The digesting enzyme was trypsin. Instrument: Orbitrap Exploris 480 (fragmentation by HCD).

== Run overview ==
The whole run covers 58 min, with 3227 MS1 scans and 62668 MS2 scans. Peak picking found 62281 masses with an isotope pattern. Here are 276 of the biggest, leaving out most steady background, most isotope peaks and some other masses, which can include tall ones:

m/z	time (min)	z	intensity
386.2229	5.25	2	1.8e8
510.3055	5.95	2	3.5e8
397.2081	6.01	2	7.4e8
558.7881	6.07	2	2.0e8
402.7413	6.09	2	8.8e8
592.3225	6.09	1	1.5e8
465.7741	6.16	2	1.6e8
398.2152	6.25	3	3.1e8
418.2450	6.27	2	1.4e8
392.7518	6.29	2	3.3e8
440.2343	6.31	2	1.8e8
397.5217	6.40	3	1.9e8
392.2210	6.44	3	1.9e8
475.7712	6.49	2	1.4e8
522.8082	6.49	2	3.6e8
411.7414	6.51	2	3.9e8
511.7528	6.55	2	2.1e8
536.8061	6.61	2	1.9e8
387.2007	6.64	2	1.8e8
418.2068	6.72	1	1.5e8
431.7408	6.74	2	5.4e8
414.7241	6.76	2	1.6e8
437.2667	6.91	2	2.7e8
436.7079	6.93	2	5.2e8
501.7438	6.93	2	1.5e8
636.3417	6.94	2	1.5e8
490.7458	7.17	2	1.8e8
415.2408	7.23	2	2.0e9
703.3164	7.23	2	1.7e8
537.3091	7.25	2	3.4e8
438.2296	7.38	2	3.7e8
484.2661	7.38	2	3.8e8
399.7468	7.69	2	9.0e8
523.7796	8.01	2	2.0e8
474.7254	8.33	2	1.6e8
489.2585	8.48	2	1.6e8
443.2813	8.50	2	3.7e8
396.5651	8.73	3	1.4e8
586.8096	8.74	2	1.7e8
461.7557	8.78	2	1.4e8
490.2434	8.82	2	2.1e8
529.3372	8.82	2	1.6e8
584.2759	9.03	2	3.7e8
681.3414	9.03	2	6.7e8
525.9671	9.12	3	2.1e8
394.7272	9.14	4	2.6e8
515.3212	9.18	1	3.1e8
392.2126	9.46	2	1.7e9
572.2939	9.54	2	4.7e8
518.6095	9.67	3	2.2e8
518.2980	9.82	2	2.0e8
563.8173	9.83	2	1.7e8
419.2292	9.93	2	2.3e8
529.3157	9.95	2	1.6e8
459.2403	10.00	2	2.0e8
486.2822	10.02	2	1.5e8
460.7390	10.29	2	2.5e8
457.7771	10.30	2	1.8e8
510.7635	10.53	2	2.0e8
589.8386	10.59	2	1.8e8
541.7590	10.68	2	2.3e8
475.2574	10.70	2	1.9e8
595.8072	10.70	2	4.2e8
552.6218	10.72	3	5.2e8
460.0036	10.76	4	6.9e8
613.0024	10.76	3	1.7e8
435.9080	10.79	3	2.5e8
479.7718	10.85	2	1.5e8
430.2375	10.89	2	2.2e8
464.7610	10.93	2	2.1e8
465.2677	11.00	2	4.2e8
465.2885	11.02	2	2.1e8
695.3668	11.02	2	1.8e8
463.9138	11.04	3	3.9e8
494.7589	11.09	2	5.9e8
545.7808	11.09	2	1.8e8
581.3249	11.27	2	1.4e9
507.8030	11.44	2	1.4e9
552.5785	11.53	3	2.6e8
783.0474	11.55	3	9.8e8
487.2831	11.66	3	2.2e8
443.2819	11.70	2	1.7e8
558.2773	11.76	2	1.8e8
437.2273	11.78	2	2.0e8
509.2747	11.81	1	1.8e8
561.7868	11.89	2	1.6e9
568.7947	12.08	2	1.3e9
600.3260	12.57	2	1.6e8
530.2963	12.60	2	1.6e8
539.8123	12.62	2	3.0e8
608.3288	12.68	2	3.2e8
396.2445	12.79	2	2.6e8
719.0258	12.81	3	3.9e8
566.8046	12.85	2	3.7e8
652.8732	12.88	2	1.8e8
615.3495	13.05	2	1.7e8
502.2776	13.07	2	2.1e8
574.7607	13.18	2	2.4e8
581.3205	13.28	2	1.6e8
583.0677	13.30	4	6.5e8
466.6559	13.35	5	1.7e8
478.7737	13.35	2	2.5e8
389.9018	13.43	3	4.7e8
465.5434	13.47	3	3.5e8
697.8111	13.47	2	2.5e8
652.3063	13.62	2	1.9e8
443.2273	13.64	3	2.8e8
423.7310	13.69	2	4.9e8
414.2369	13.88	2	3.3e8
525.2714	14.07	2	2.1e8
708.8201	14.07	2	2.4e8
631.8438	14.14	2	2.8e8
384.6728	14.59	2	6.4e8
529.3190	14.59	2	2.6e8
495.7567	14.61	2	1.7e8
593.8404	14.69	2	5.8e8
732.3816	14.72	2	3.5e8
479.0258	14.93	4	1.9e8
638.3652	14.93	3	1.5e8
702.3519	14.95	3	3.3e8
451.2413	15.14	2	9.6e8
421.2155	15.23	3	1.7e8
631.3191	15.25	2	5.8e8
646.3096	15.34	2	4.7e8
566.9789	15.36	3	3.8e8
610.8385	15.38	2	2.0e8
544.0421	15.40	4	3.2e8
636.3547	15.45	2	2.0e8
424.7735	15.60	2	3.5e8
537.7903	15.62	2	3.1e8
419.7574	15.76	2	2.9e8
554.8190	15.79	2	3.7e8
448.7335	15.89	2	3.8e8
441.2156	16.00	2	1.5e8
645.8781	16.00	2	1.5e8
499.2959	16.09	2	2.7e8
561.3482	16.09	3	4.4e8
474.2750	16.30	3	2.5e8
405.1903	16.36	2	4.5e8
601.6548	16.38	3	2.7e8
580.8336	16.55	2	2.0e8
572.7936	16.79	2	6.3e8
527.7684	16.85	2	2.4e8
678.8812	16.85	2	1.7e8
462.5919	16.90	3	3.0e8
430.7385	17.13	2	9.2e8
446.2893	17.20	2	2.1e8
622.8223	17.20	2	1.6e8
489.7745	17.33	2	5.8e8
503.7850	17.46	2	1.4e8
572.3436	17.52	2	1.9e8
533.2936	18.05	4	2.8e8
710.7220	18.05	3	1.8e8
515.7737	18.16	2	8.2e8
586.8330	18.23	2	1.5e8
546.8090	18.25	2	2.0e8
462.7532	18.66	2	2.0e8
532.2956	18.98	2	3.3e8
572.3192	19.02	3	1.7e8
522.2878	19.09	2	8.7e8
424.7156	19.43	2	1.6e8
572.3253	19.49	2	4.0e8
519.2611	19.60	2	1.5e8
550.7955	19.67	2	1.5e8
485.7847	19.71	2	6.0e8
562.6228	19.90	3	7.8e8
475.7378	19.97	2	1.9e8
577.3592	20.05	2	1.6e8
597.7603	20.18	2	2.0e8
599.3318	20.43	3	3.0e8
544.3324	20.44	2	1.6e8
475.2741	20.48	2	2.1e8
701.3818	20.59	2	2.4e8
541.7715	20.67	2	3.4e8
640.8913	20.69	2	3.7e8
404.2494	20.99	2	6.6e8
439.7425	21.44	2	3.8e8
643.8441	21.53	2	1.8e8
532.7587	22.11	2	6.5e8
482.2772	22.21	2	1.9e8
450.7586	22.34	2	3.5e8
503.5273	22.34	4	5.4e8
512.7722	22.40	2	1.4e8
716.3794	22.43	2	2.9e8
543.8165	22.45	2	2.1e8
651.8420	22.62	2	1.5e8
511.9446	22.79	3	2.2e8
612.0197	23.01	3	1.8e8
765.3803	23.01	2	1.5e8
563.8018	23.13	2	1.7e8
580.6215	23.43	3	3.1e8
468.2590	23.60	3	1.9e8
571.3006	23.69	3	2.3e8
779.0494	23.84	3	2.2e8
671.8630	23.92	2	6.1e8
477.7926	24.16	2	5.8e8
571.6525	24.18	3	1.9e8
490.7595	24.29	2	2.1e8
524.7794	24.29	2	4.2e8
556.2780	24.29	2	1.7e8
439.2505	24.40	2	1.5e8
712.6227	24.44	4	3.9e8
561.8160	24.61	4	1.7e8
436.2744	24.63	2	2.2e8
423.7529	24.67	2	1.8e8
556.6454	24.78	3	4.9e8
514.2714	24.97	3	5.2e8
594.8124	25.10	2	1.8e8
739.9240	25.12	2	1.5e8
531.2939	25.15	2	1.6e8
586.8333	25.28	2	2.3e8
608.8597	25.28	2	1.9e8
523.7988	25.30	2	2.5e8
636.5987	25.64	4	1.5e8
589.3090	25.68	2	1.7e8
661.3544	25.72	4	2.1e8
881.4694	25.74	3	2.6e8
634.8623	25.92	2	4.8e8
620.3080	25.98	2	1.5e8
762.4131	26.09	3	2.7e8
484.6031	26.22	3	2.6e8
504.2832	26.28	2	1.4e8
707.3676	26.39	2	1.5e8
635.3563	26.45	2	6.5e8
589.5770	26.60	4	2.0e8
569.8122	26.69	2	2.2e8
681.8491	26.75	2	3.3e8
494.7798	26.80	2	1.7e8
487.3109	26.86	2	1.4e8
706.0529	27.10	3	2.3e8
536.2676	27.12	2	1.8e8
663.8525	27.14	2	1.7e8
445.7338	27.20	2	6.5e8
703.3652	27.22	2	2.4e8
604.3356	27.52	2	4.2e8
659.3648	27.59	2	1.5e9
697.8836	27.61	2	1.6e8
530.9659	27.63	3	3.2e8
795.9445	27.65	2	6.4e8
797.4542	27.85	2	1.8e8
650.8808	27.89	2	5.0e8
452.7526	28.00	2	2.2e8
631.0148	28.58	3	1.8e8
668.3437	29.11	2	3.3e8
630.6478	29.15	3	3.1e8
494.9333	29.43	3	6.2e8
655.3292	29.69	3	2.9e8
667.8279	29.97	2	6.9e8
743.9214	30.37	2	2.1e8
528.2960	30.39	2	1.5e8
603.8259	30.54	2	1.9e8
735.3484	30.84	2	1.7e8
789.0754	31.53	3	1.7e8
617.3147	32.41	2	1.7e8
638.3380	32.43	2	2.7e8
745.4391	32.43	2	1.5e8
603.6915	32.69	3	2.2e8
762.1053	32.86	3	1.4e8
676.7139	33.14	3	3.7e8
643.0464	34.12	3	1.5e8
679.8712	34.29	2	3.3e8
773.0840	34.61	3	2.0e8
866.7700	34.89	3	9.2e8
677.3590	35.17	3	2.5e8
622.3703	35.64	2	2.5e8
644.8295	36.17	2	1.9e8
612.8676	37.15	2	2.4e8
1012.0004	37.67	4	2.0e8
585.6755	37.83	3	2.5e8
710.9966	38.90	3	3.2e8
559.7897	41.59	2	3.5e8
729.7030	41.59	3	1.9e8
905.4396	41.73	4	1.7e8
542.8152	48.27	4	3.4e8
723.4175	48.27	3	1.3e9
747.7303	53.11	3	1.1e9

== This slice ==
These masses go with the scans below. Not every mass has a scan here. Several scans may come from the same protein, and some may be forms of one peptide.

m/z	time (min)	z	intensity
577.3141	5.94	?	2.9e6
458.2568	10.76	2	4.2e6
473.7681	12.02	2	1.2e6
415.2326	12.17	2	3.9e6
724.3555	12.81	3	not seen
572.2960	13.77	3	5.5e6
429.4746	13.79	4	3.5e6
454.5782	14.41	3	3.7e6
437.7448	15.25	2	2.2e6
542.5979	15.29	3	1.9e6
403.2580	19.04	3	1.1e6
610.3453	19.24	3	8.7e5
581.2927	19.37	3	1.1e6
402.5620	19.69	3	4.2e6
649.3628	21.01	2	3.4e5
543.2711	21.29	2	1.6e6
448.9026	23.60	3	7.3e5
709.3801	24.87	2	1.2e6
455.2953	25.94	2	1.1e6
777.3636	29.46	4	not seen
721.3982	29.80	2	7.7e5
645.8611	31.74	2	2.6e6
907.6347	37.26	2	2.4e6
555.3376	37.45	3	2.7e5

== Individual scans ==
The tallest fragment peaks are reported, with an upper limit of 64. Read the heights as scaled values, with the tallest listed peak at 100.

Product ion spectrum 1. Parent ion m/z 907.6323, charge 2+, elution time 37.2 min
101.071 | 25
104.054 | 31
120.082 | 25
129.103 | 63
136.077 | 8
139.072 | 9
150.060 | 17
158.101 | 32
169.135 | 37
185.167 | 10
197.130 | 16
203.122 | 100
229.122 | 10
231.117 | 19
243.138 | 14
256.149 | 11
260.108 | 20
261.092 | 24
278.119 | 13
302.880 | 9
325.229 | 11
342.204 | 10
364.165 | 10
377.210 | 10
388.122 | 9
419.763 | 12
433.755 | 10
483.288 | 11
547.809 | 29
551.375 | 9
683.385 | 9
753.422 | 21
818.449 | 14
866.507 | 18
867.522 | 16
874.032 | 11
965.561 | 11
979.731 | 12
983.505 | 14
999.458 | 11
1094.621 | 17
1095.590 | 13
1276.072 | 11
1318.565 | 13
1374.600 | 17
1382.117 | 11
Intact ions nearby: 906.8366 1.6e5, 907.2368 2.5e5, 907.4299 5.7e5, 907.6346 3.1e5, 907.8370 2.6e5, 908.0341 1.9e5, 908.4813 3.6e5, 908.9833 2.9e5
Suggested sequence: no reliable match

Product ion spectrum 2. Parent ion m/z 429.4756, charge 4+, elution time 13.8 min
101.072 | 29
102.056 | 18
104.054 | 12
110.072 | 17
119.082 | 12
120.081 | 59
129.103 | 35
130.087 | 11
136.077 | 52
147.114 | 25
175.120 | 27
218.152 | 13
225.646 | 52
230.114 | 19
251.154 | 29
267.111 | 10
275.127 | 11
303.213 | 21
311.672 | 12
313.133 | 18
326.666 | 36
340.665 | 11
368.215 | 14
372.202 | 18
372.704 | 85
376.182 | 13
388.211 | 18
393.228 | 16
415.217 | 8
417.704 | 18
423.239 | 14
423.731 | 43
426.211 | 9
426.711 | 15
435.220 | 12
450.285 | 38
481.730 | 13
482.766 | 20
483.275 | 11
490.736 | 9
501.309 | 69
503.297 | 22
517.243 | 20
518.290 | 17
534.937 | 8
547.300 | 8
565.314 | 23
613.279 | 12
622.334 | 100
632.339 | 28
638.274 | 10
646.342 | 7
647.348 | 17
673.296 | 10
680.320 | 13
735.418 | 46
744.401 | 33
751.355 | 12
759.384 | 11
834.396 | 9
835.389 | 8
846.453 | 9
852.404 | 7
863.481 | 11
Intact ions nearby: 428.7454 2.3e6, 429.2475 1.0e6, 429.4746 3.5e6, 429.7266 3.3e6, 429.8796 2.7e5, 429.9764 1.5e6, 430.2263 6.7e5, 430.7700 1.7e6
Suggested sequence: LHHEYATQLGDFKR
Certainty: 0.99
Alternative assignments: none close
Assignments: 622.334 y5 | 120.081 immonium F | 136.077 immonium Y | 225.646 y3++ | 735.418 y6 | 423.731 y7-NH3++ | 450.285 y3 | 101.072 immonium Q | 251.154 b2 | 175.120 y1 | 565.314 y4 | 303.213 y2 | 482.766 y8++ | 230.114 internal TQ | 102.056 immonium E | 417.704 b7-H2O++ | 388.211 b3 | 518.290 y9++ | 110.072 immonium H | 426.711 b7++ | 423.239 y7-H2O++ | 368.215 y6++ | 680.320 b5 | 376.182 b6++ | 481.730 b8-H2O++ | 751.355 b6 | 311.672 y5++ | 863.481 y7 | 340.665 b5++ | 275.127 internal HH | 267.111 internal HE | 834.396 b7-H2O | 846.453 y7-NH3 | 490.736 b8++ | 547.300 y4-H2O | 852.404 b7

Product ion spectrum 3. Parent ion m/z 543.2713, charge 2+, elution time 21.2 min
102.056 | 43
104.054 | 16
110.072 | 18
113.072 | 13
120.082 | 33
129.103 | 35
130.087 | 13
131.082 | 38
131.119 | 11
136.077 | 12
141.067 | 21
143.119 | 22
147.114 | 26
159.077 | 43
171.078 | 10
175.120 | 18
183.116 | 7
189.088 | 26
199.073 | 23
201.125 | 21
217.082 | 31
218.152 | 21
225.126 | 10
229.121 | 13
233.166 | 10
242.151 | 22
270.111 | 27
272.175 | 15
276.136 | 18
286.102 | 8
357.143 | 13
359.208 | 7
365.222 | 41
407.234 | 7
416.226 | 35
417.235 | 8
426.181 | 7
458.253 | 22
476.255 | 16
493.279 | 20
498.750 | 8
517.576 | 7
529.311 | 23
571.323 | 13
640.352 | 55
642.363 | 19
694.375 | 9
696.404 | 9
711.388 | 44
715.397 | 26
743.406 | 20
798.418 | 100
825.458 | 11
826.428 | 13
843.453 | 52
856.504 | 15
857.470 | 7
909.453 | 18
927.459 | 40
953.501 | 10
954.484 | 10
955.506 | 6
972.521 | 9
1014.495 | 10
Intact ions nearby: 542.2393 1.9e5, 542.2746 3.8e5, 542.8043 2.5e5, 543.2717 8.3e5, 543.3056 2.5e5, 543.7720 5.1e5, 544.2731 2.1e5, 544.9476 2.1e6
Suggested sequence: ASESAFQFAK
Certainty: 0.99
Alternative assignments: none close
Assignments: 798.418 y7 | 640.352 y5 | 711.388 y6 | 102.056 immonium E | 159.077 b2 | 365.222 y3 | 927.459 y8 | 131.082 a2 | 129.103 y1-H2O | 120.082 immonium F | 217.082 internal SE | 270.111 b3-H2O | 189.088 internal SE-CO | 147.114 y1 | 199.073 internal SE-H2O | 141.067 b2-H2O | 201.125 y2-NH3 | 218.152 y2 | 493.279 y4 | 276.136 internal FQ | 909.453 y8-H2O | 476.255 y4-NH3 | 130.087 y1-NH3 | 357.143 b4-H2O | 1014.495 y9 | 498.750 y9-H2O++
Probably co-isolated: IQQWLGPSR [z=2] - 175.120 y1 | 242.151 b2 | 359.208 y3 | 416.226 y4 | 529.311 y5 | 715.397 y6 | 843.453 y7

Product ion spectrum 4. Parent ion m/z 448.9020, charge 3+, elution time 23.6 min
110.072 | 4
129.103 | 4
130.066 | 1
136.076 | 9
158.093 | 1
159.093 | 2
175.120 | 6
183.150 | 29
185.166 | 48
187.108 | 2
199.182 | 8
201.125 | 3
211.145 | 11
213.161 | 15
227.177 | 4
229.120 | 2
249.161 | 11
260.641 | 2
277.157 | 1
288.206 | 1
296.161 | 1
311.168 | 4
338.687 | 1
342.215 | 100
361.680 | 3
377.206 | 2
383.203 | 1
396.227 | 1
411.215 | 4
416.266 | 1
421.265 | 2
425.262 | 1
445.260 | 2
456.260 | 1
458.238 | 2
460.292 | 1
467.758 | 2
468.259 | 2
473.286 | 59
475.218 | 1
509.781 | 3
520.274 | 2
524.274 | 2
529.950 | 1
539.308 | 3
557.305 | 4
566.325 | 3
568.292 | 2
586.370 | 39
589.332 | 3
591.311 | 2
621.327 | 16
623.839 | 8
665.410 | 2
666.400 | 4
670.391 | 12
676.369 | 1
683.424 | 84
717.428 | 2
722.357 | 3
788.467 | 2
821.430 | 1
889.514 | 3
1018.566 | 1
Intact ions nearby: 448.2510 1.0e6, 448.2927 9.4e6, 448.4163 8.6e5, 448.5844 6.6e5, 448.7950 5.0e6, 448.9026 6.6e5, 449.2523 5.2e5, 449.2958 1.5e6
Suggested sequence: [Gln->pyro-Glu]-QADLIVMAHHAR
Certainty: 0.90
Alternative assignments: none close
Assignments: 175.120 y1 | 110.072 immonium H | 411.215 y7++ | 361.680 y6++ | 722.357 y6 | 591.311 y5 | 468.259 y8++ M+1 | 520.274 y4 | 524.274 b5 | 467.758 y8++ | 260.641 y4++ | 821.430 y7 | 158.093 y1-NH3 | 296.161 y5++
Probably co-isolated: LVPLGQLR [z=2] - 213.161 b2 | 288.206 y2 | 416.266 y3 | 473.286 y4 | 586.370 y5 | 683.424 y6

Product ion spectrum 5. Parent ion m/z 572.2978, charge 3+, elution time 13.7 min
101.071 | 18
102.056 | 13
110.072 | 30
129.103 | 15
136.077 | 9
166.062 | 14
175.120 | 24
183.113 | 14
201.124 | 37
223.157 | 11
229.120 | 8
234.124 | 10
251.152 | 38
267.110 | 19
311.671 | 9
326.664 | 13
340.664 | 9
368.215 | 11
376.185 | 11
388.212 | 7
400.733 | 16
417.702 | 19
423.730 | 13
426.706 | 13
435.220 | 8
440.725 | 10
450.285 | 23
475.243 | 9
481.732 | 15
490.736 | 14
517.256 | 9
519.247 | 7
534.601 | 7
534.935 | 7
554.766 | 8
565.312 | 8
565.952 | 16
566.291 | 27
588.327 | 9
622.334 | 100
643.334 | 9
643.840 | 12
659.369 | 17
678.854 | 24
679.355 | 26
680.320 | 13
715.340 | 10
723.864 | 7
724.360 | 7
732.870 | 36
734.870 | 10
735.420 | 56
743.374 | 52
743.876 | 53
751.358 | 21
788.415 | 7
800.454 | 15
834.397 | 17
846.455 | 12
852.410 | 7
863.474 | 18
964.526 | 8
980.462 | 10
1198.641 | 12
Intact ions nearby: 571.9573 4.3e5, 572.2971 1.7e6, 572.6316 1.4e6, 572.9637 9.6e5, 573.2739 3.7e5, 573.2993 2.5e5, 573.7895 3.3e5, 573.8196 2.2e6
The same neutral mass as scan 2, in a different charge state and at about the same time. The peaks in common include scan 2's y1, y3, y4, y5, y5++, y6, y6++ and y7.
Suggested sequence: LHHEYATQLGDFKR
Certainty: 0.99
Alternative assignments: none close
Assignments: 622.334 y5 | 735.420 y6 | 251.152 b2 | 732.870 y12++ | 110.072 immonium H | 566.291 parent-H2O+++ | 175.120 y1 | 450.285 y3 | 751.358 b6 | 267.110 internal HE | 417.702 b7-H2O++ | 101.071 immonium Q | 863.474 y7 | 834.397 b7-H2O | 481.732 b8-H2O++ | 490.736 b8++ | 426.706 b7++ | 102.056 immonium E | 680.320 b5 | 423.730 y7-NH3++ | 846.455 y7-NH3 | 368.215 y6++ | 376.185 b6++ | 223.157 a2 | 980.462 b8 | 136.077 immonium Y | 340.664 b5++ | 311.671 y5++ | 517.256 b4 | 964.526 y8 | 565.312 y4 | 724.360 y12-NH3++ | 534.935 y13+++ M+1 | 723.864 y12-H2O++ | 388.212 b3 | 534.601 y13+++ | 852.410 b7

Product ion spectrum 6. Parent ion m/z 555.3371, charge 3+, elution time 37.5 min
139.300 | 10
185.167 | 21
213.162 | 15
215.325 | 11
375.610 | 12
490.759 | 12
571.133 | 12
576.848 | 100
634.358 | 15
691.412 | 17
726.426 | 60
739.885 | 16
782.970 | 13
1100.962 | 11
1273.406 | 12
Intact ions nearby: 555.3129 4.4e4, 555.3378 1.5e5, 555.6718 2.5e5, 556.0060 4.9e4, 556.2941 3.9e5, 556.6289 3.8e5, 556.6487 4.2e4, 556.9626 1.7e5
Suggested sequence: VLALDPQGLLDVVRR
Certainty: 0.90
Alternative assignments: none close
Assignments: 576.848 y10++ | 726.426 y13++ | 185.167 a2 | 634.358 y11++ | 213.162 b2 | 782.970 y14++

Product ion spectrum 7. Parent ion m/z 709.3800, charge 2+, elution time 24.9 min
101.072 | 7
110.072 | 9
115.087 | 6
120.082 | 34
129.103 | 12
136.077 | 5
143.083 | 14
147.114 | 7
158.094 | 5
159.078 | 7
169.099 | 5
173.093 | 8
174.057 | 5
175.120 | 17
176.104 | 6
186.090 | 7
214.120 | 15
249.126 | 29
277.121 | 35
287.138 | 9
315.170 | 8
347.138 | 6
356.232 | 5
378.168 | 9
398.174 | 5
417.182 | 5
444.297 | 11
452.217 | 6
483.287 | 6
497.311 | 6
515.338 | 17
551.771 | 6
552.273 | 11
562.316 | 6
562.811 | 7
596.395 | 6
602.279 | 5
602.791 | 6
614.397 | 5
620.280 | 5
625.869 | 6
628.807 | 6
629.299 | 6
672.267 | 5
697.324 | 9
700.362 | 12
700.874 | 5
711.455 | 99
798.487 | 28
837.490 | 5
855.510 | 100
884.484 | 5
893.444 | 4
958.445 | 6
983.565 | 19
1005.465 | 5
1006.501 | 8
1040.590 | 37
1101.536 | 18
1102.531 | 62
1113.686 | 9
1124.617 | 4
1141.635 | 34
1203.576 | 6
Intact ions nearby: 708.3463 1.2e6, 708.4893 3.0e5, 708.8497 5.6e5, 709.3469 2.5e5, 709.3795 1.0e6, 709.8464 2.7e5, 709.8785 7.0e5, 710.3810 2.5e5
Suggested sequence: FETGQGSPVAGLVR
Certainty: 0.99
Alternative assignments: none close
Assignments: 855.510 y9 | 711.455 y7 | 1040.590 y11 | 277.121 b2 | 1141.635 y12 | 120.082 immonium F | 249.126 a2 | 798.487 y8 | 983.565 y10 | 175.120 y1 | 515.338 y5 | 444.297 y4 | 287.138 internal TGQ | 378.168 b3 | 562.811 y12-NH3++ | 159.078 internal TG | 186.090 internal GQ | 101.072 immonium Q | 562.316 y12-H2O++ | 483.287 y10-H2O++ | 614.397 y6 | 158.094 y1-NH3 | 700.874 parent-NH3++ | 620.280 b6 | 417.182 b4-H2O | 356.232 y7++ | 837.490 y9-H2O | 1124.617 y12-NH3

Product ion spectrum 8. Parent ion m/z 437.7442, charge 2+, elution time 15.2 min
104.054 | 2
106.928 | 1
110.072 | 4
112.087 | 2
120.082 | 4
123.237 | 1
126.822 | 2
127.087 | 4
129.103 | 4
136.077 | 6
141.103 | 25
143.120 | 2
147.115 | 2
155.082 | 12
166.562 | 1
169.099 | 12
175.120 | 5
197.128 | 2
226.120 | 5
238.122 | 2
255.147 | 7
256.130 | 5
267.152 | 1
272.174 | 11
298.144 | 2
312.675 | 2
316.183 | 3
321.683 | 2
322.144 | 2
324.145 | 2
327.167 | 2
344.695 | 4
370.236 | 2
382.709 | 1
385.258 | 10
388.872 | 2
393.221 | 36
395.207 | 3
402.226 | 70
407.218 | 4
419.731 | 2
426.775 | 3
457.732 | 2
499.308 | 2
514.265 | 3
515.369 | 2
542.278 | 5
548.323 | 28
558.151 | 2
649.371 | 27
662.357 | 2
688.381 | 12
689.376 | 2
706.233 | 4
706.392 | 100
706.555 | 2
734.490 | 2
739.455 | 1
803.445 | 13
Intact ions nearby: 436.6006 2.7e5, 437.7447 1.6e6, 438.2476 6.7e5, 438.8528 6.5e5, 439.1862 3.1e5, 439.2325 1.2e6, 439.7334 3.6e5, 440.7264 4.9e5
Suggested sequence: APGTYLPR
Certainty: 0.99
Alternative assignments: none close
Assignments: 706.392 y6 | 402.226 y7++ | 393.221 y7-H2O++ | 548.323 y4 | 649.371 y5 | 141.103 a2 | 803.445 y7 | 169.099 b2 | 155.082 internal PG | 688.381 y6-H2O | 272.174 y2 | 385.258 y3 | 255.147 y2-NH3 | 136.077 immonium Y | 256.130 internal PGT | 226.120 b3 | 175.120 y1 | 127.087 internal PG-CO | 344.695 y6-H2O++ | 316.183 y5-H2O++ | 238.122 internal PGT-H2O | 322.144 internal GTY | 327.167 b4 | 112.087 immonium R-NH3

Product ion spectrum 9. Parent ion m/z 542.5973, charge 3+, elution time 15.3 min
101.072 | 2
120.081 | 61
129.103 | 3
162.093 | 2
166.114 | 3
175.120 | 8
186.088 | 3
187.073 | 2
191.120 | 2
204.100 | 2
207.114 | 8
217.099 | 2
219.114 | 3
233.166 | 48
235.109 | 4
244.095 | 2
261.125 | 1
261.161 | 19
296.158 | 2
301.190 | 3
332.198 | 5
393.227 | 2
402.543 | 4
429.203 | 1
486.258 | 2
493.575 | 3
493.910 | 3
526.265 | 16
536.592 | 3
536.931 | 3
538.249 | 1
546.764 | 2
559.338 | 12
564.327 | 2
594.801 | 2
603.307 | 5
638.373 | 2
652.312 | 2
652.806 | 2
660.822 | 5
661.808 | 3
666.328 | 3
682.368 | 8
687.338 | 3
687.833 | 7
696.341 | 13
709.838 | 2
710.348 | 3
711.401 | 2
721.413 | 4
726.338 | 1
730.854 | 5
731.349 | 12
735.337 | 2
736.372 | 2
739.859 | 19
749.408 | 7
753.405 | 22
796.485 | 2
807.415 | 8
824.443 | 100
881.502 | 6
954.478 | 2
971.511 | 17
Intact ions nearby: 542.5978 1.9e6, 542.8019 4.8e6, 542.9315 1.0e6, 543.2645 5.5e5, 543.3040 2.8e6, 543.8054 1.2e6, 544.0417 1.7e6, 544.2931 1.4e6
Suggested sequence: FSADISREEMERR
Certainty: 0.99
Alternative assignments: none close
Assignments: 120.081 immonium F | 739.859 y12++ | 696.341 y11++ | 731.349 y12-NH3++ | 207.114 a2 | 175.120 y1 | 687.833 y11-NH3++ | 603.307 y9++ | 730.854 y12-H2O++ | 660.822 y10++ | 235.109 b2 | 166.114 y2++ | 493.910 y12+++ M+1 | 536.931 parent-H2O+++ M+1 | 536.592 parent-H2O+++ | 493.575 y12+++ | 687.338 y11-H2O++ | 217.099 b2-H2O | 296.158 y4++ | 652.312 y10-NH3++ | 546.764 y8++ | 594.801 y9-NH3++ | 726.338 b12++ | 538.249 y8-NH3++
Probably co-isolated: LFAARPPAGQG [z=2] - 204.100 y2 | 261.161 b2 | 332.198 b3 | 526.265 y6 | 559.338 b5 | 682.368 y7 | 753.405 y8 | 824.443 y9 | 881.502 b9 | 971.511 y10

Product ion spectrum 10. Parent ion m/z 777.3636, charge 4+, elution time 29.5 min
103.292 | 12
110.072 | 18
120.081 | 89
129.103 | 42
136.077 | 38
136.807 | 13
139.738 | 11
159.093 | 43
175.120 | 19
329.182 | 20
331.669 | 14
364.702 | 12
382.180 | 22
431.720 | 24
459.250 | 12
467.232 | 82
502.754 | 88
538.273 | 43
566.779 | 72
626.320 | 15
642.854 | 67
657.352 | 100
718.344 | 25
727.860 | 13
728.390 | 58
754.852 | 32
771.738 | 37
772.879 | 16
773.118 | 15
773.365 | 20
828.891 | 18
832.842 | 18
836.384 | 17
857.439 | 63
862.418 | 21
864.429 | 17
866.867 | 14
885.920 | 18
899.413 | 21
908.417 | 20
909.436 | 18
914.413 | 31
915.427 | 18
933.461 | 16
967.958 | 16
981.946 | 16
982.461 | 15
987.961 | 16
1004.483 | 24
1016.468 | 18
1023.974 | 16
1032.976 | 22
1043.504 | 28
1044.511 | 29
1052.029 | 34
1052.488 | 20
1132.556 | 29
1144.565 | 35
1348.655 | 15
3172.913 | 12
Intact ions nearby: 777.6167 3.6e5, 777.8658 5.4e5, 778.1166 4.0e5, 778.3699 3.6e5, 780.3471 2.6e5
Suggested sequence: AGEHRPDVAAAGFGDGYSGFTWEAPTHFR
Certainty: 0.99
Alternative assignments: none close
Assignments: 657.352 y5 | 120.081 immonium F | 502.754 b10++ | 467.232 b9++ | 566.779 b12++ | 857.439 y7 | 728.390 y6 | 538.273 b11++ | 159.093 immonium W | 136.077 immonium Y | 1144.565 y9 | 754.852 b16++ | 914.413 y16++ | 1132.556 b12 | 1044.511 y8 M+1 | 1043.504 y8 | 718.344 y12++ | 431.720 b8++ | 1004.483 b10 | 382.180 b7++ | 862.418 b8 | 899.413 b19-H2O++ | 329.182 y5++ | 773.365 parent-NH3++++ M+1 | 908.417 b19++ | 175.120 y1 | 110.072 immonium H | 885.920 y15++ | 1016.468 y18++ | 836.384 b17++ | 1023.974 b21-NH3++ | 981.946 b20++ | 933.461 b9 | 987.961 y17++ | 773.118 parent-NH3++++ | 1348.655 y11 | 364.702 y6++ | 459.250 y3

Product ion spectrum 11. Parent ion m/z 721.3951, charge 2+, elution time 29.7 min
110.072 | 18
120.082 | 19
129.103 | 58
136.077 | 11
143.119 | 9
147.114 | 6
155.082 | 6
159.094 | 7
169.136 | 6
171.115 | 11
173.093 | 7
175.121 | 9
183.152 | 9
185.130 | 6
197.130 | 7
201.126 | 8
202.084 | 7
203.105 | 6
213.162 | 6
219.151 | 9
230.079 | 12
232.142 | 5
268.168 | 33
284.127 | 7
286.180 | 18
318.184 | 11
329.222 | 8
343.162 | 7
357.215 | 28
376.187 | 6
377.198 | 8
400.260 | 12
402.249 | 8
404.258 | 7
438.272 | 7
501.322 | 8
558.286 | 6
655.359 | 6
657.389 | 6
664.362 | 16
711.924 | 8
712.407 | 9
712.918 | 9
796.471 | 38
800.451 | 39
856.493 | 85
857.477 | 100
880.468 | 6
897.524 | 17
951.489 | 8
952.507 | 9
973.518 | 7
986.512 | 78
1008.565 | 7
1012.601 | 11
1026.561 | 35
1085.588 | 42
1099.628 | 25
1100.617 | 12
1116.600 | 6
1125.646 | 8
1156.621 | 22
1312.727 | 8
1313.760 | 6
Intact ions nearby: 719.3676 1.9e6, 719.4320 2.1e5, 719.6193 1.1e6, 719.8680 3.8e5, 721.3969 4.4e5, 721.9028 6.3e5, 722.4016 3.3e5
Suggested sequence: ATLAVEGPMAVVAGR
Certainty: 0.90
Alternative assignments: none close
Assignments: 857.477 y9 | 986.512 y10 | 1085.588 y11 | 800.451 y8 | 268.168 b3-H2O | 357.215 b4 | 1156.621 y12 | 286.180 b3 | 175.121 y1 | 329.222 a4 | 402.249 y4 | 501.322 y5 | 438.272 b5-H2O | 284.127 internal EGP | 173.093 b2 | 155.082 b2-H2O | 232.142 y2
Probably co-isolated: AVFVETPSNPLLR [z=2] - 171.115 b2 | 318.184 b3 | 796.471 y7 | 897.524 y8 | 1026.561 y9

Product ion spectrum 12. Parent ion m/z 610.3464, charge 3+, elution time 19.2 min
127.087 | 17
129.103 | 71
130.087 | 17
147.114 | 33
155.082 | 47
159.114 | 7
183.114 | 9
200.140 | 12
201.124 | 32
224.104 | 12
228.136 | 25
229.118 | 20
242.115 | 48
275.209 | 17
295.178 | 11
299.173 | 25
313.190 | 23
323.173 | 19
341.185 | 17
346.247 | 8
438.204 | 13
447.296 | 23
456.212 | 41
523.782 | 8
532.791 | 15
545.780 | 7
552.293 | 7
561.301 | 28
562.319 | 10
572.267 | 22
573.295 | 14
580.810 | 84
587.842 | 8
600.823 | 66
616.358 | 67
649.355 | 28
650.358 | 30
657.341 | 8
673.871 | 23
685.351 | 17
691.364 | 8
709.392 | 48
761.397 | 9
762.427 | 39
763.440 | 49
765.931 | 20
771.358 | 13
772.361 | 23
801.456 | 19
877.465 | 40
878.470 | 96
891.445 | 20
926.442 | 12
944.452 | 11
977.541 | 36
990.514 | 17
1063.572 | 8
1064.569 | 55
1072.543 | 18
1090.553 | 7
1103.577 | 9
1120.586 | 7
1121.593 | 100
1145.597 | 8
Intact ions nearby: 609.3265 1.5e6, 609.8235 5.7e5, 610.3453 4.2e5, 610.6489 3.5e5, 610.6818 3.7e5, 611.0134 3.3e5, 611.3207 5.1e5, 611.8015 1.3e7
Suggested sequence: LNALADGPASPIAAVHRR
Certainty: 0.90
Alternative assignments: none close
Assignments: 616.358 y12++ | 709.392 y14++ | 228.136 b2 | 299.173 b3 | 673.871 y13++ | 765.931 y15++ | 801.456 y16++ | 200.140 a2 | 1103.577 b12-NH3 | 587.842 y11++

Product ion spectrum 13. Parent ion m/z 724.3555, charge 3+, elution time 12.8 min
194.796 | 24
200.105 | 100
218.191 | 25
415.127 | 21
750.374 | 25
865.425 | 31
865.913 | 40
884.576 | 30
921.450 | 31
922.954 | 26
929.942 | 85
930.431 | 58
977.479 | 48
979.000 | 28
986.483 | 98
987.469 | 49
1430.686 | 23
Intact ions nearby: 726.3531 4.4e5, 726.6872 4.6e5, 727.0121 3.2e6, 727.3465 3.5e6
Suggested sequence: none found

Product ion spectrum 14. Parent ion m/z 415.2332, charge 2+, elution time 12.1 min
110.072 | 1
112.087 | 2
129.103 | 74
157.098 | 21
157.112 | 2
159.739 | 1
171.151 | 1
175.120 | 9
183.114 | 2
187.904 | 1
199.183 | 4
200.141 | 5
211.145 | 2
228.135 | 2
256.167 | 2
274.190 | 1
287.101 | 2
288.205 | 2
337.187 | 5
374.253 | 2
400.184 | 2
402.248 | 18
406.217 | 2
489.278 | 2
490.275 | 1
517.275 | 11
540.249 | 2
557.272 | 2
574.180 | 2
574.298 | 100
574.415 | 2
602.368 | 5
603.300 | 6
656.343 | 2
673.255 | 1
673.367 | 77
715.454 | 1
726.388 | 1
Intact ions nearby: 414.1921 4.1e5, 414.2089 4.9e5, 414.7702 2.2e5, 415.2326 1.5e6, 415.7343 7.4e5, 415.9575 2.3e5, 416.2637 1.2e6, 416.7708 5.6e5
Suggested sequence: GVVGDNLR
Certainty: 0.99
Alternative assignments: none close
Assignments: 574.298 y5 | 673.367 y6 | 129.103 a2 | 157.098 b2 | 402.248 y3 | 517.275 y4 | 175.120 y1 | 200.141 internal NL-CO | 337.187 y6++ | 400.184 internal GDNL | 656.343 y6-NH3 | 557.272 y5-NH3 | 288.205 y2 | 287.101 internal GDN | 228.135 internal NL | 256.167 b3 | 112.087 immonium R-NH3

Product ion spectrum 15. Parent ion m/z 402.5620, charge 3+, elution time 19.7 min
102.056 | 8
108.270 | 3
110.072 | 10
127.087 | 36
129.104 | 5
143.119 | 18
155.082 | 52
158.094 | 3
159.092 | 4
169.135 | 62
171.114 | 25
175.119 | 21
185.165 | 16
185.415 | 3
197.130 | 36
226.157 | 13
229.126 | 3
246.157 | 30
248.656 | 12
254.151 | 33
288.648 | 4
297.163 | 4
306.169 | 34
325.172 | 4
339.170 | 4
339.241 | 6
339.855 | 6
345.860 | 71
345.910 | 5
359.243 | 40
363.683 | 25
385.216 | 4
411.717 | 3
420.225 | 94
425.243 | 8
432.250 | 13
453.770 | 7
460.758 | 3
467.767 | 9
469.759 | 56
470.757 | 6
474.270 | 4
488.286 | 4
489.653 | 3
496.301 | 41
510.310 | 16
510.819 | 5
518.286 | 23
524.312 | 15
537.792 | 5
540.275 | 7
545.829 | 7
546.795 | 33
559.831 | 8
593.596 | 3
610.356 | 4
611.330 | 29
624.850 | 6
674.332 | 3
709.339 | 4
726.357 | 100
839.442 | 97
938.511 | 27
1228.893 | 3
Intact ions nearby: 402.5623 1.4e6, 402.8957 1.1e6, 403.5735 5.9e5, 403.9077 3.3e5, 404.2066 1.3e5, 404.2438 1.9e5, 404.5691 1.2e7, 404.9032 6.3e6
Suggested sequence: LGPVIDDHLAR
Certainty: 0.99
Alternative assignments: none close
Assignments: 726.357 y6 | 839.442 y7 | 420.225 y7++ | 345.860 y9+++ | 169.135 internal PV-CO | 469.759 y8++ | 155.082 internal GP | 496.301 y4 | 359.243 y3 | 127.087 internal GP-CO | 197.130 internal PV | 306.169 y5++ | 546.795 y10++ | 254.151 internal GPV | 246.157 y2 | 611.330 y5 | 938.511 y8 | 363.683 y6++ | 171.114 b2 | 518.286 y9++ | 175.119 y1 | 143.119 a2 | 248.656 y4++ | 110.072 immonium H | 425.243 internal PVID | 537.792 y10-H2O++ | 297.163 y5-H2O++ | 460.758 y8-H2O++ | 158.094 y1-NH3

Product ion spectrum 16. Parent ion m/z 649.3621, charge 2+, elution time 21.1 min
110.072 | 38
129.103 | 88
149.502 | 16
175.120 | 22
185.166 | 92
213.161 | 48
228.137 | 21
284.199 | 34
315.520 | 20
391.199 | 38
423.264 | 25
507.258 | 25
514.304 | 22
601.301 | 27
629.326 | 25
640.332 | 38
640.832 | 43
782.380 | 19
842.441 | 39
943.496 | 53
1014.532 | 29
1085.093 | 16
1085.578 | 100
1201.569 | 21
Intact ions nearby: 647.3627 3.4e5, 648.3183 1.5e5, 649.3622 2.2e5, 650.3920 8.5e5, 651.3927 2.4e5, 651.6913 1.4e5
Suggested sequence: VIAATNVDLPER
Certainty: 0.99
Alternative assignments: none close
Assignments: 1085.578 y10 | 185.166 a2 | 943.496 y8 | 213.161 b2 | 842.441 y7 | 284.199 b3 | 1014.532 y9 | 629.326 y5 | 175.120 y1 | 514.304 y4

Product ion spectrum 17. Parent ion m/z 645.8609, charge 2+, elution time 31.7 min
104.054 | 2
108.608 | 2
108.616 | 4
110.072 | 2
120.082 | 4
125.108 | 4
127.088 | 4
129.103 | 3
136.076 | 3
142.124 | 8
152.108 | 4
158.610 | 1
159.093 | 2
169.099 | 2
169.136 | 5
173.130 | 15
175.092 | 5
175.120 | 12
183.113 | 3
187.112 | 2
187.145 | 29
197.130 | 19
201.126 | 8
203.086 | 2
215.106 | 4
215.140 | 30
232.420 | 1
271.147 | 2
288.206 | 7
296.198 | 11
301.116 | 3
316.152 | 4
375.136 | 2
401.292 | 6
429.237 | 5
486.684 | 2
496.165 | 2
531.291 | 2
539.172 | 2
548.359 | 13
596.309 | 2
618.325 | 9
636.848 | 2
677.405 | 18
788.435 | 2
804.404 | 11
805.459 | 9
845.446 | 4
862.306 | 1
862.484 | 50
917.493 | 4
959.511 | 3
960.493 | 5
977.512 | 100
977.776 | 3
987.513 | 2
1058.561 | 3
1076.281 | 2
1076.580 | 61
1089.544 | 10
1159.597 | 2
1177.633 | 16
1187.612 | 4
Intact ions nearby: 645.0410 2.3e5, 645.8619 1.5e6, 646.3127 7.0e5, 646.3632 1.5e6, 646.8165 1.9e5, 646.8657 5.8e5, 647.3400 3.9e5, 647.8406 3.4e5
Suggested sequence: LTVDGQEFLLR
Certainty: 0.99
Alternative assignments: none close
Assignments: 977.512 y8 | 1076.580 y9 | 862.484 y7 | 215.140 b2 | 187.145 a2 | 197.130 b2-H2O | 677.405 y5 | 1177.633 y10 | 173.130 internal TV-CO | 548.359 y4 | 175.120 y1 | 296.198 b3-H2O | 805.459 y6 | 201.126 internal TV | 288.206 y2 | 401.292 y3 | 960.493 y8-NH3 | 429.237 b4 | 316.152 internal TVD | 215.106 internal VD | 120.082 immonium F | 301.116 internal DGQ | 183.113 internal TV-H2O | 1058.561 y9-H2O | 788.435 y6-NH3 | 596.309 b6-H2O

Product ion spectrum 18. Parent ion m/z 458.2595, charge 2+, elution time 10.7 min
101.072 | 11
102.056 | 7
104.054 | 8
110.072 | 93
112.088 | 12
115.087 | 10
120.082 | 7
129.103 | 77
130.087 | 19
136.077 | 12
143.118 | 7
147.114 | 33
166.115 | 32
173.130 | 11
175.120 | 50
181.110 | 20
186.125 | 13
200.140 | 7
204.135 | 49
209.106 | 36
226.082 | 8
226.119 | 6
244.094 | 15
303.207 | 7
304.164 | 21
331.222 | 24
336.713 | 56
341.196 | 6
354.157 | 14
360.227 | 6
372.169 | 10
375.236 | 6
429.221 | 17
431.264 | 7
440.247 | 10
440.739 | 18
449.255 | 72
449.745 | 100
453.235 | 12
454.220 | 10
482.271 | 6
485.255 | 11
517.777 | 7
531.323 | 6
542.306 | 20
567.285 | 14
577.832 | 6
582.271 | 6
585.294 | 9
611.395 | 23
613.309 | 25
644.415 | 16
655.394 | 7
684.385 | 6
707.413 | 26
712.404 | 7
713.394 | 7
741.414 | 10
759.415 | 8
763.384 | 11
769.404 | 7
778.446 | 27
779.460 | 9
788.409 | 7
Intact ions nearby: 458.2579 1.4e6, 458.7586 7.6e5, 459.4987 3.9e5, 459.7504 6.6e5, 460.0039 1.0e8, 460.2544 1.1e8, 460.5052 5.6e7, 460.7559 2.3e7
Suggested sequence: HAYLAGVGK
Certainty: 0.99
Alternative assignments: none close
Assignments: 449.745 parent-NH3++ | 110.072 immonium H | 129.103 y1-H2O | 449.255 parent-H2O++ | 204.135 y2 | 209.106 b2 | 147.114 y1 | 778.446 y8 | 707.413 y7 | 613.309 b6 | 181.110 a2 | 130.087 y1-NH3 | 354.157 b3-H2O | 186.125 y2-H2O | 136.077 immonium Y | 485.255 b4 | 372.169 b3 | 741.414 a8 | 431.264 y5 | 303.207 y3 | 769.404 b8 | 360.227 y4

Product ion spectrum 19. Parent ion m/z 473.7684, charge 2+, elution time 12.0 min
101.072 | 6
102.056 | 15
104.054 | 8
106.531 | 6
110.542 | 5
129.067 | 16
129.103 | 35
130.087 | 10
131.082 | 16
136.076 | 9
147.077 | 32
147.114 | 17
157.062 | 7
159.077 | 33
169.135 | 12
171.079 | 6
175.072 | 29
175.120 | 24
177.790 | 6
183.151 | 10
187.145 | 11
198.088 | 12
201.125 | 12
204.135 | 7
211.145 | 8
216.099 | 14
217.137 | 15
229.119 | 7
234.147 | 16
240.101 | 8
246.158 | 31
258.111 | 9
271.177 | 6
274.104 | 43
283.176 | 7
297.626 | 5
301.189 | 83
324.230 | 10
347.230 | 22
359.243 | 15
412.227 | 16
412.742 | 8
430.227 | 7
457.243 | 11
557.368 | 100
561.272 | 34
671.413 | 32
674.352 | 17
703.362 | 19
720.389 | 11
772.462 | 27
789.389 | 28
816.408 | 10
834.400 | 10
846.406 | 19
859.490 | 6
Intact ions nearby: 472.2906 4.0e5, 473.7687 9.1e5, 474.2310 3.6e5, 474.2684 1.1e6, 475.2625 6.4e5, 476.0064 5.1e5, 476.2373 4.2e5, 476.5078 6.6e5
Suggested sequence: SSTNPILSK
Certainty: 0.99
Alternative assignments: none close
Assignments: 557.368 y5 | 129.103 y1-H2O | 147.077 a2 | 671.413 y6 | 175.072 b2 | 772.462 y7 | 347.230 y3 | 147.114 y1 | 234.147 y2 | 324.230 internal PIL | 130.087 y1-NH3 | 258.111 b3-H2O | 157.062 b2-H2O | 859.490 y8
Probably co-isolated: TGDIMEPGK [z=2] - 159.077 b2 | 204.135 y2 | 274.104 b3 | 301.189 y3 | 561.272 y5 | 789.389 y7 | 846.406 y8

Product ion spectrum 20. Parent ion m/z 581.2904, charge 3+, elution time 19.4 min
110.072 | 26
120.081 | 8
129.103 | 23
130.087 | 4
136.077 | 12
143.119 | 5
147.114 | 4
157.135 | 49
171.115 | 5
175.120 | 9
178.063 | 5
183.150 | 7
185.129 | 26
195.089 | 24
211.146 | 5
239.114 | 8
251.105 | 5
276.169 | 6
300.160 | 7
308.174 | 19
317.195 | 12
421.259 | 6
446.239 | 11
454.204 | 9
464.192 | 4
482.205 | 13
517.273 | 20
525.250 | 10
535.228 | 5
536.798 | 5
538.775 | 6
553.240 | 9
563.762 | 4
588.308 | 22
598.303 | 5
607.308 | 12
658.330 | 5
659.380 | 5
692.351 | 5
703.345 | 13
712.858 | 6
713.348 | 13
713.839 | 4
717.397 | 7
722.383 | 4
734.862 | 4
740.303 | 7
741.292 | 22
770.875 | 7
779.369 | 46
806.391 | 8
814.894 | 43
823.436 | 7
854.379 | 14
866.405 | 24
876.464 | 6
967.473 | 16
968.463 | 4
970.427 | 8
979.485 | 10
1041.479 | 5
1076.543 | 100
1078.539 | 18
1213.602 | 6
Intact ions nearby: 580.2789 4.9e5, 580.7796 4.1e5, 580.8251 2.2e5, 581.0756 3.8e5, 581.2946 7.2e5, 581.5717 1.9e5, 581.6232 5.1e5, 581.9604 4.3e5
Suggested sequence: LADQTHPLYDAAEAAR
Certainty: 0.99
Alternative assignments: none close
Assignments: 1076.543 y10 | 157.135 a2 | 779.369 y14++ | 814.894 y15++ | 185.129 b2 | 110.072 immonium H | 866.405 y8 | 588.308 y6 | 517.273 y5 | 482.205 internal DQTH | 703.345 y7 | 713.348 b13++ | 317.195 y3 | 136.077 immonium Y | 607.308 y11++ | 446.239 y4 | 979.485 y9 | 175.120 y1 | 239.114 internal TH | 183.150 internal PL-CO | 300.160 b3 | 712.858 y13-H2O++ | 876.464 b8 | 538.775 y10++ | 1213.602 y11 | 598.303 y11-H2O++ | 211.146 internal PL

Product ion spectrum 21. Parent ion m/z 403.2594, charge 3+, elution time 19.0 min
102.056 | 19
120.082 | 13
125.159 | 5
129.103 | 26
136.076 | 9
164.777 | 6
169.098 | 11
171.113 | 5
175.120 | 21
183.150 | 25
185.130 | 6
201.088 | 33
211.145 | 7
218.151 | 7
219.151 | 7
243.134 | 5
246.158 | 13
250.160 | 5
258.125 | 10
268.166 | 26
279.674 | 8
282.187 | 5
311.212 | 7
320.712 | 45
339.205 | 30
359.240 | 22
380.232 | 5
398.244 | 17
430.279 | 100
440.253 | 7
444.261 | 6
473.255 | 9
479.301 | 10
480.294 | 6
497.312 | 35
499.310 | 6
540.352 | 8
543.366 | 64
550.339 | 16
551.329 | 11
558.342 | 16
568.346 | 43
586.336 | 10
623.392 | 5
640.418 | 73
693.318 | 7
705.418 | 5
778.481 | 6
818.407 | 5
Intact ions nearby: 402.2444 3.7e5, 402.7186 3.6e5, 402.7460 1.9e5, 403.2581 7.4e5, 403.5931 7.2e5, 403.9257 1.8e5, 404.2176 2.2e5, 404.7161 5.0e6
Suggested sequence: KTPAVAPLALAR
Certainty: 0.99
Alternative assignments: none close
Assignments: 430.279 y4 | 640.418 y6 | 543.366 y5 | 320.712 y6++ | 568.346 b6 | 497.312 b5 | 339.205 internal PAVA | 268.166 internal PAV | 183.150 internal PL-CO | 359.240 y3 | 175.120 y1 | 398.244 b4 | 550.339 b6-H2O | 246.158 y2 | 169.098 internal PA | 551.329 b6-NH3 | 479.301 b5-H2O | 540.352 a6 | 211.145 internal PL | 480.294 b5-NH3 | 185.130 internal LA | 778.481 b8 | 380.232 b4-H2O | 623.392 y6-NH3 | 171.113 internal AV

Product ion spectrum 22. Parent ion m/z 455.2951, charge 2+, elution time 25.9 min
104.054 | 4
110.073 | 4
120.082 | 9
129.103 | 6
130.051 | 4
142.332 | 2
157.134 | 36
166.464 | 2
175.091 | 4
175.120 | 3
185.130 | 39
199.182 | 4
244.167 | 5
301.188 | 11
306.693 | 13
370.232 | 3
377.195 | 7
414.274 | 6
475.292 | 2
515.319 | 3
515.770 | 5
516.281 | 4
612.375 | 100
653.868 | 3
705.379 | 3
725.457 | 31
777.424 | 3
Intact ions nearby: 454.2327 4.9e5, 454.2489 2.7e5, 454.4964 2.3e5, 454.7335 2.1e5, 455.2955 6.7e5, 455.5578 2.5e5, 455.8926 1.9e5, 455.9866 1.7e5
Suggested sequence: ALLPTLGPK
Certainty: 0.99
Alternative assignments: none close
Assignments: 612.375 y6 | 185.130 b2 | 157.134 a2 | 725.457 y7 | 306.693 y6++ | 301.188 y3 | 414.274 y4 | 129.103 y1-H2O | 244.167 y2 | 515.319 y5

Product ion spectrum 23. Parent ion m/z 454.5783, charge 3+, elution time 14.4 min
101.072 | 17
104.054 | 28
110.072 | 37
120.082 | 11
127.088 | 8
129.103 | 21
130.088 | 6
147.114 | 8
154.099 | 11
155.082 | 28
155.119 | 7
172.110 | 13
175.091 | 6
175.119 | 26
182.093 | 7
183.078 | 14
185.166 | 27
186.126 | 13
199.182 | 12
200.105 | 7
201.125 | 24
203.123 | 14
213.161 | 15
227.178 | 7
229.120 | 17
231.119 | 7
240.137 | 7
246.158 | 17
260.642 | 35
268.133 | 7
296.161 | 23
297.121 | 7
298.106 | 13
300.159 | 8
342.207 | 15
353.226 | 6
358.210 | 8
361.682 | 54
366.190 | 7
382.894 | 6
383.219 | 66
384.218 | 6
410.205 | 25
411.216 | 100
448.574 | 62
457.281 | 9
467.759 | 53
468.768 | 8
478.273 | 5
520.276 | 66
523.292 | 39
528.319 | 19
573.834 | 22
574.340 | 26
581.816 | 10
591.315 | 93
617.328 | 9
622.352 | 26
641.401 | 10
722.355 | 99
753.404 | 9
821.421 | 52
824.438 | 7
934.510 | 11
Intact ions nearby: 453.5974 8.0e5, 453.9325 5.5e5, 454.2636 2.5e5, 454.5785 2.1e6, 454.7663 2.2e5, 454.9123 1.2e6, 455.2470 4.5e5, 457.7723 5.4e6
Compared with scan 4, this peptide measures about 17.03 Da heavier. Recurring here: that scan's y4++, y5, y5++, y6, y6++, y7, y7++ and y8++.
Suggested sequence: QADLIVMAHHAR
Certainty: 0.99
Alternative assignments: none close
Assignments: 411.216 y7++ | 722.355 y6 | 591.315 y5 | 383.219 y3 | 520.276 y4 | 448.574 parent-H2O+++ | 361.682 y6++ | 467.759 y8++ | 821.421 y7 | 523.292 b5-H2O | 110.072 immonium H | 260.642 y4++ | 104.054 immonium M | 185.166 internal IV-CO | 175.119 y1 | 622.352 b6-H2O | 410.205 b4-H2O | 201.125 internal DL-CO | 296.161 y5++ | 246.158 y2 | 101.072 a1 | 229.120 internal DL | 342.207 internal DLI | 213.161 internal IV | 183.078 b2-NH3 | 203.123 internal VM-CO | 172.110 a2 | 298.106 b3-NH3 | 199.182 internal LI-CO | 934.510 y8 | 581.816 y10++ | 617.328 y11++ | 753.404 b7-H2O | 300.159 internal ADL | 824.438 b8-H2O | 200.105 b2 | 297.121 b3-H2O | 227.178 internal LI | 182.093 b2-H2O | 366.190 y3-NH3 | 231.119 internal VM

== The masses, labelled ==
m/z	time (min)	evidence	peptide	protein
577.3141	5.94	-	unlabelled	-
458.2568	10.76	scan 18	HAYLAGVGK	Pilus assembly protein (A0A4P6HGP1)
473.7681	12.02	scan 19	SSTNPILSK	Pilus assembly protein (A0A4P6HGP1)
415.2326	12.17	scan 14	GVVGDNLR	Universal stress protein (A0A4P6I3D2)
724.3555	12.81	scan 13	unlabelled	-
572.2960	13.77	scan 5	LHHEYATQLGDFKR	Universal stress protein (A0A4P6I3D2)
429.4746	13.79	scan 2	LHHEYATQLGDFKR	Universal stress protein (A0A4P6I3D2)
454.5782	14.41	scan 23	QADLIVMAHHAR	Universal stress protein (A0A4P6I3D2)
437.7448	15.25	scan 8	APGTYLPR	Phosphodiesterase (A0A4P6HKF9)
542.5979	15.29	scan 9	FSADISREEMERR	Methionyl-tRNA formyltransferase (A0A4P6HMS3)
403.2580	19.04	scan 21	KTPAVAPLALAR	Phosphodiesterase (A0A4P6HKF9)
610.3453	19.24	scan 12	LNALADGPASPIAAVHRR	Phosphodiesterase (A0A4P6HKF9)
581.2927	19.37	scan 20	LADQTHPLYDAAEAAR	Phosphodiesterase (A0A4P6HKF9)
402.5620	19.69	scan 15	LGPVIDDHLAR	Phosphodiesterase (A0A4P6HKF9)
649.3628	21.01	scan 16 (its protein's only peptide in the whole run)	VIAATNVDLPER	Fis family transcriptional regulator (A0A4P6HJG2) (rests on one peptide)
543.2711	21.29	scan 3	ASESAFQFAK	Universal stress protein (A0A4P6I3D2)
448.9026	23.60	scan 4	[Gln->pyro-Glu]-QADLIVMAHHAR	Universal stress protein (A0A4P6I3D2)
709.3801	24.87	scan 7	FETGQGSPVAGLVR	Phosphodiesterase (A0A4P6HKF9)
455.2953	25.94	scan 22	ALLPTLGPK	Methionyl-tRNA formyltransferase (A0A4P6HMS3)
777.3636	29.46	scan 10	AGEHRPDVAAAGFGDGYSGFTWEAPTHFR	Methionyl-tRNA formyltransferase (A0A4P6HMS3)
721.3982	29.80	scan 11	ATLAVEGPMAVVAGR	Phosphodiesterase (A0A4P6HKF9)
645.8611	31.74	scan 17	LTVDGQEFLLR	Methionyl-tRNA formyltransferase (A0A4P6HMS3)
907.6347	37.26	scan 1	unlabelled	-
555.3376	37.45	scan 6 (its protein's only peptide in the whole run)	VLALDPQGLLDVVRR	amrB (rests on one peptide)

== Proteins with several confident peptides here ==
- Scans 2, 3, 4, 5, 14 and 23: 4 peptides of Universal stress protein (C3Y92_14615, A0A4P6I3D2, Solidesulfovibrio carbinolicus). These scans cover residues 129-136, 172-181, 224-237 and 259-270 of its 309 residues.
- Scans 7, 8, 11, 12, 15, 20 and 21: 7 peptides of Phosphodiesterase (C3Y92_10625, A0A4P6HKF9, Solidesulfovibrio carbinolicus). These scans cover residues 79-86, 178-204, 233-246, 357-383 and 489-506 of its 608 residues.
- Scans 9, 10, 17 and 22: 4 peptides of Methionyl-tRNA formyltransferase (C3Y92_14440, A0A4P6HMS3, Solidesulfovibrio carbinolicus). These scans cover residues 43-51, 184-196 and 255-294 of its 327 residues.
- Scans 18 and 19: 2 peptides of Pilus assembly protein (C3Y92_02210, A0A4P6HGP1, Solidesulfovibrio carbinolicus). These scans cover residues 63-71 and 415-423 of its 546 residues.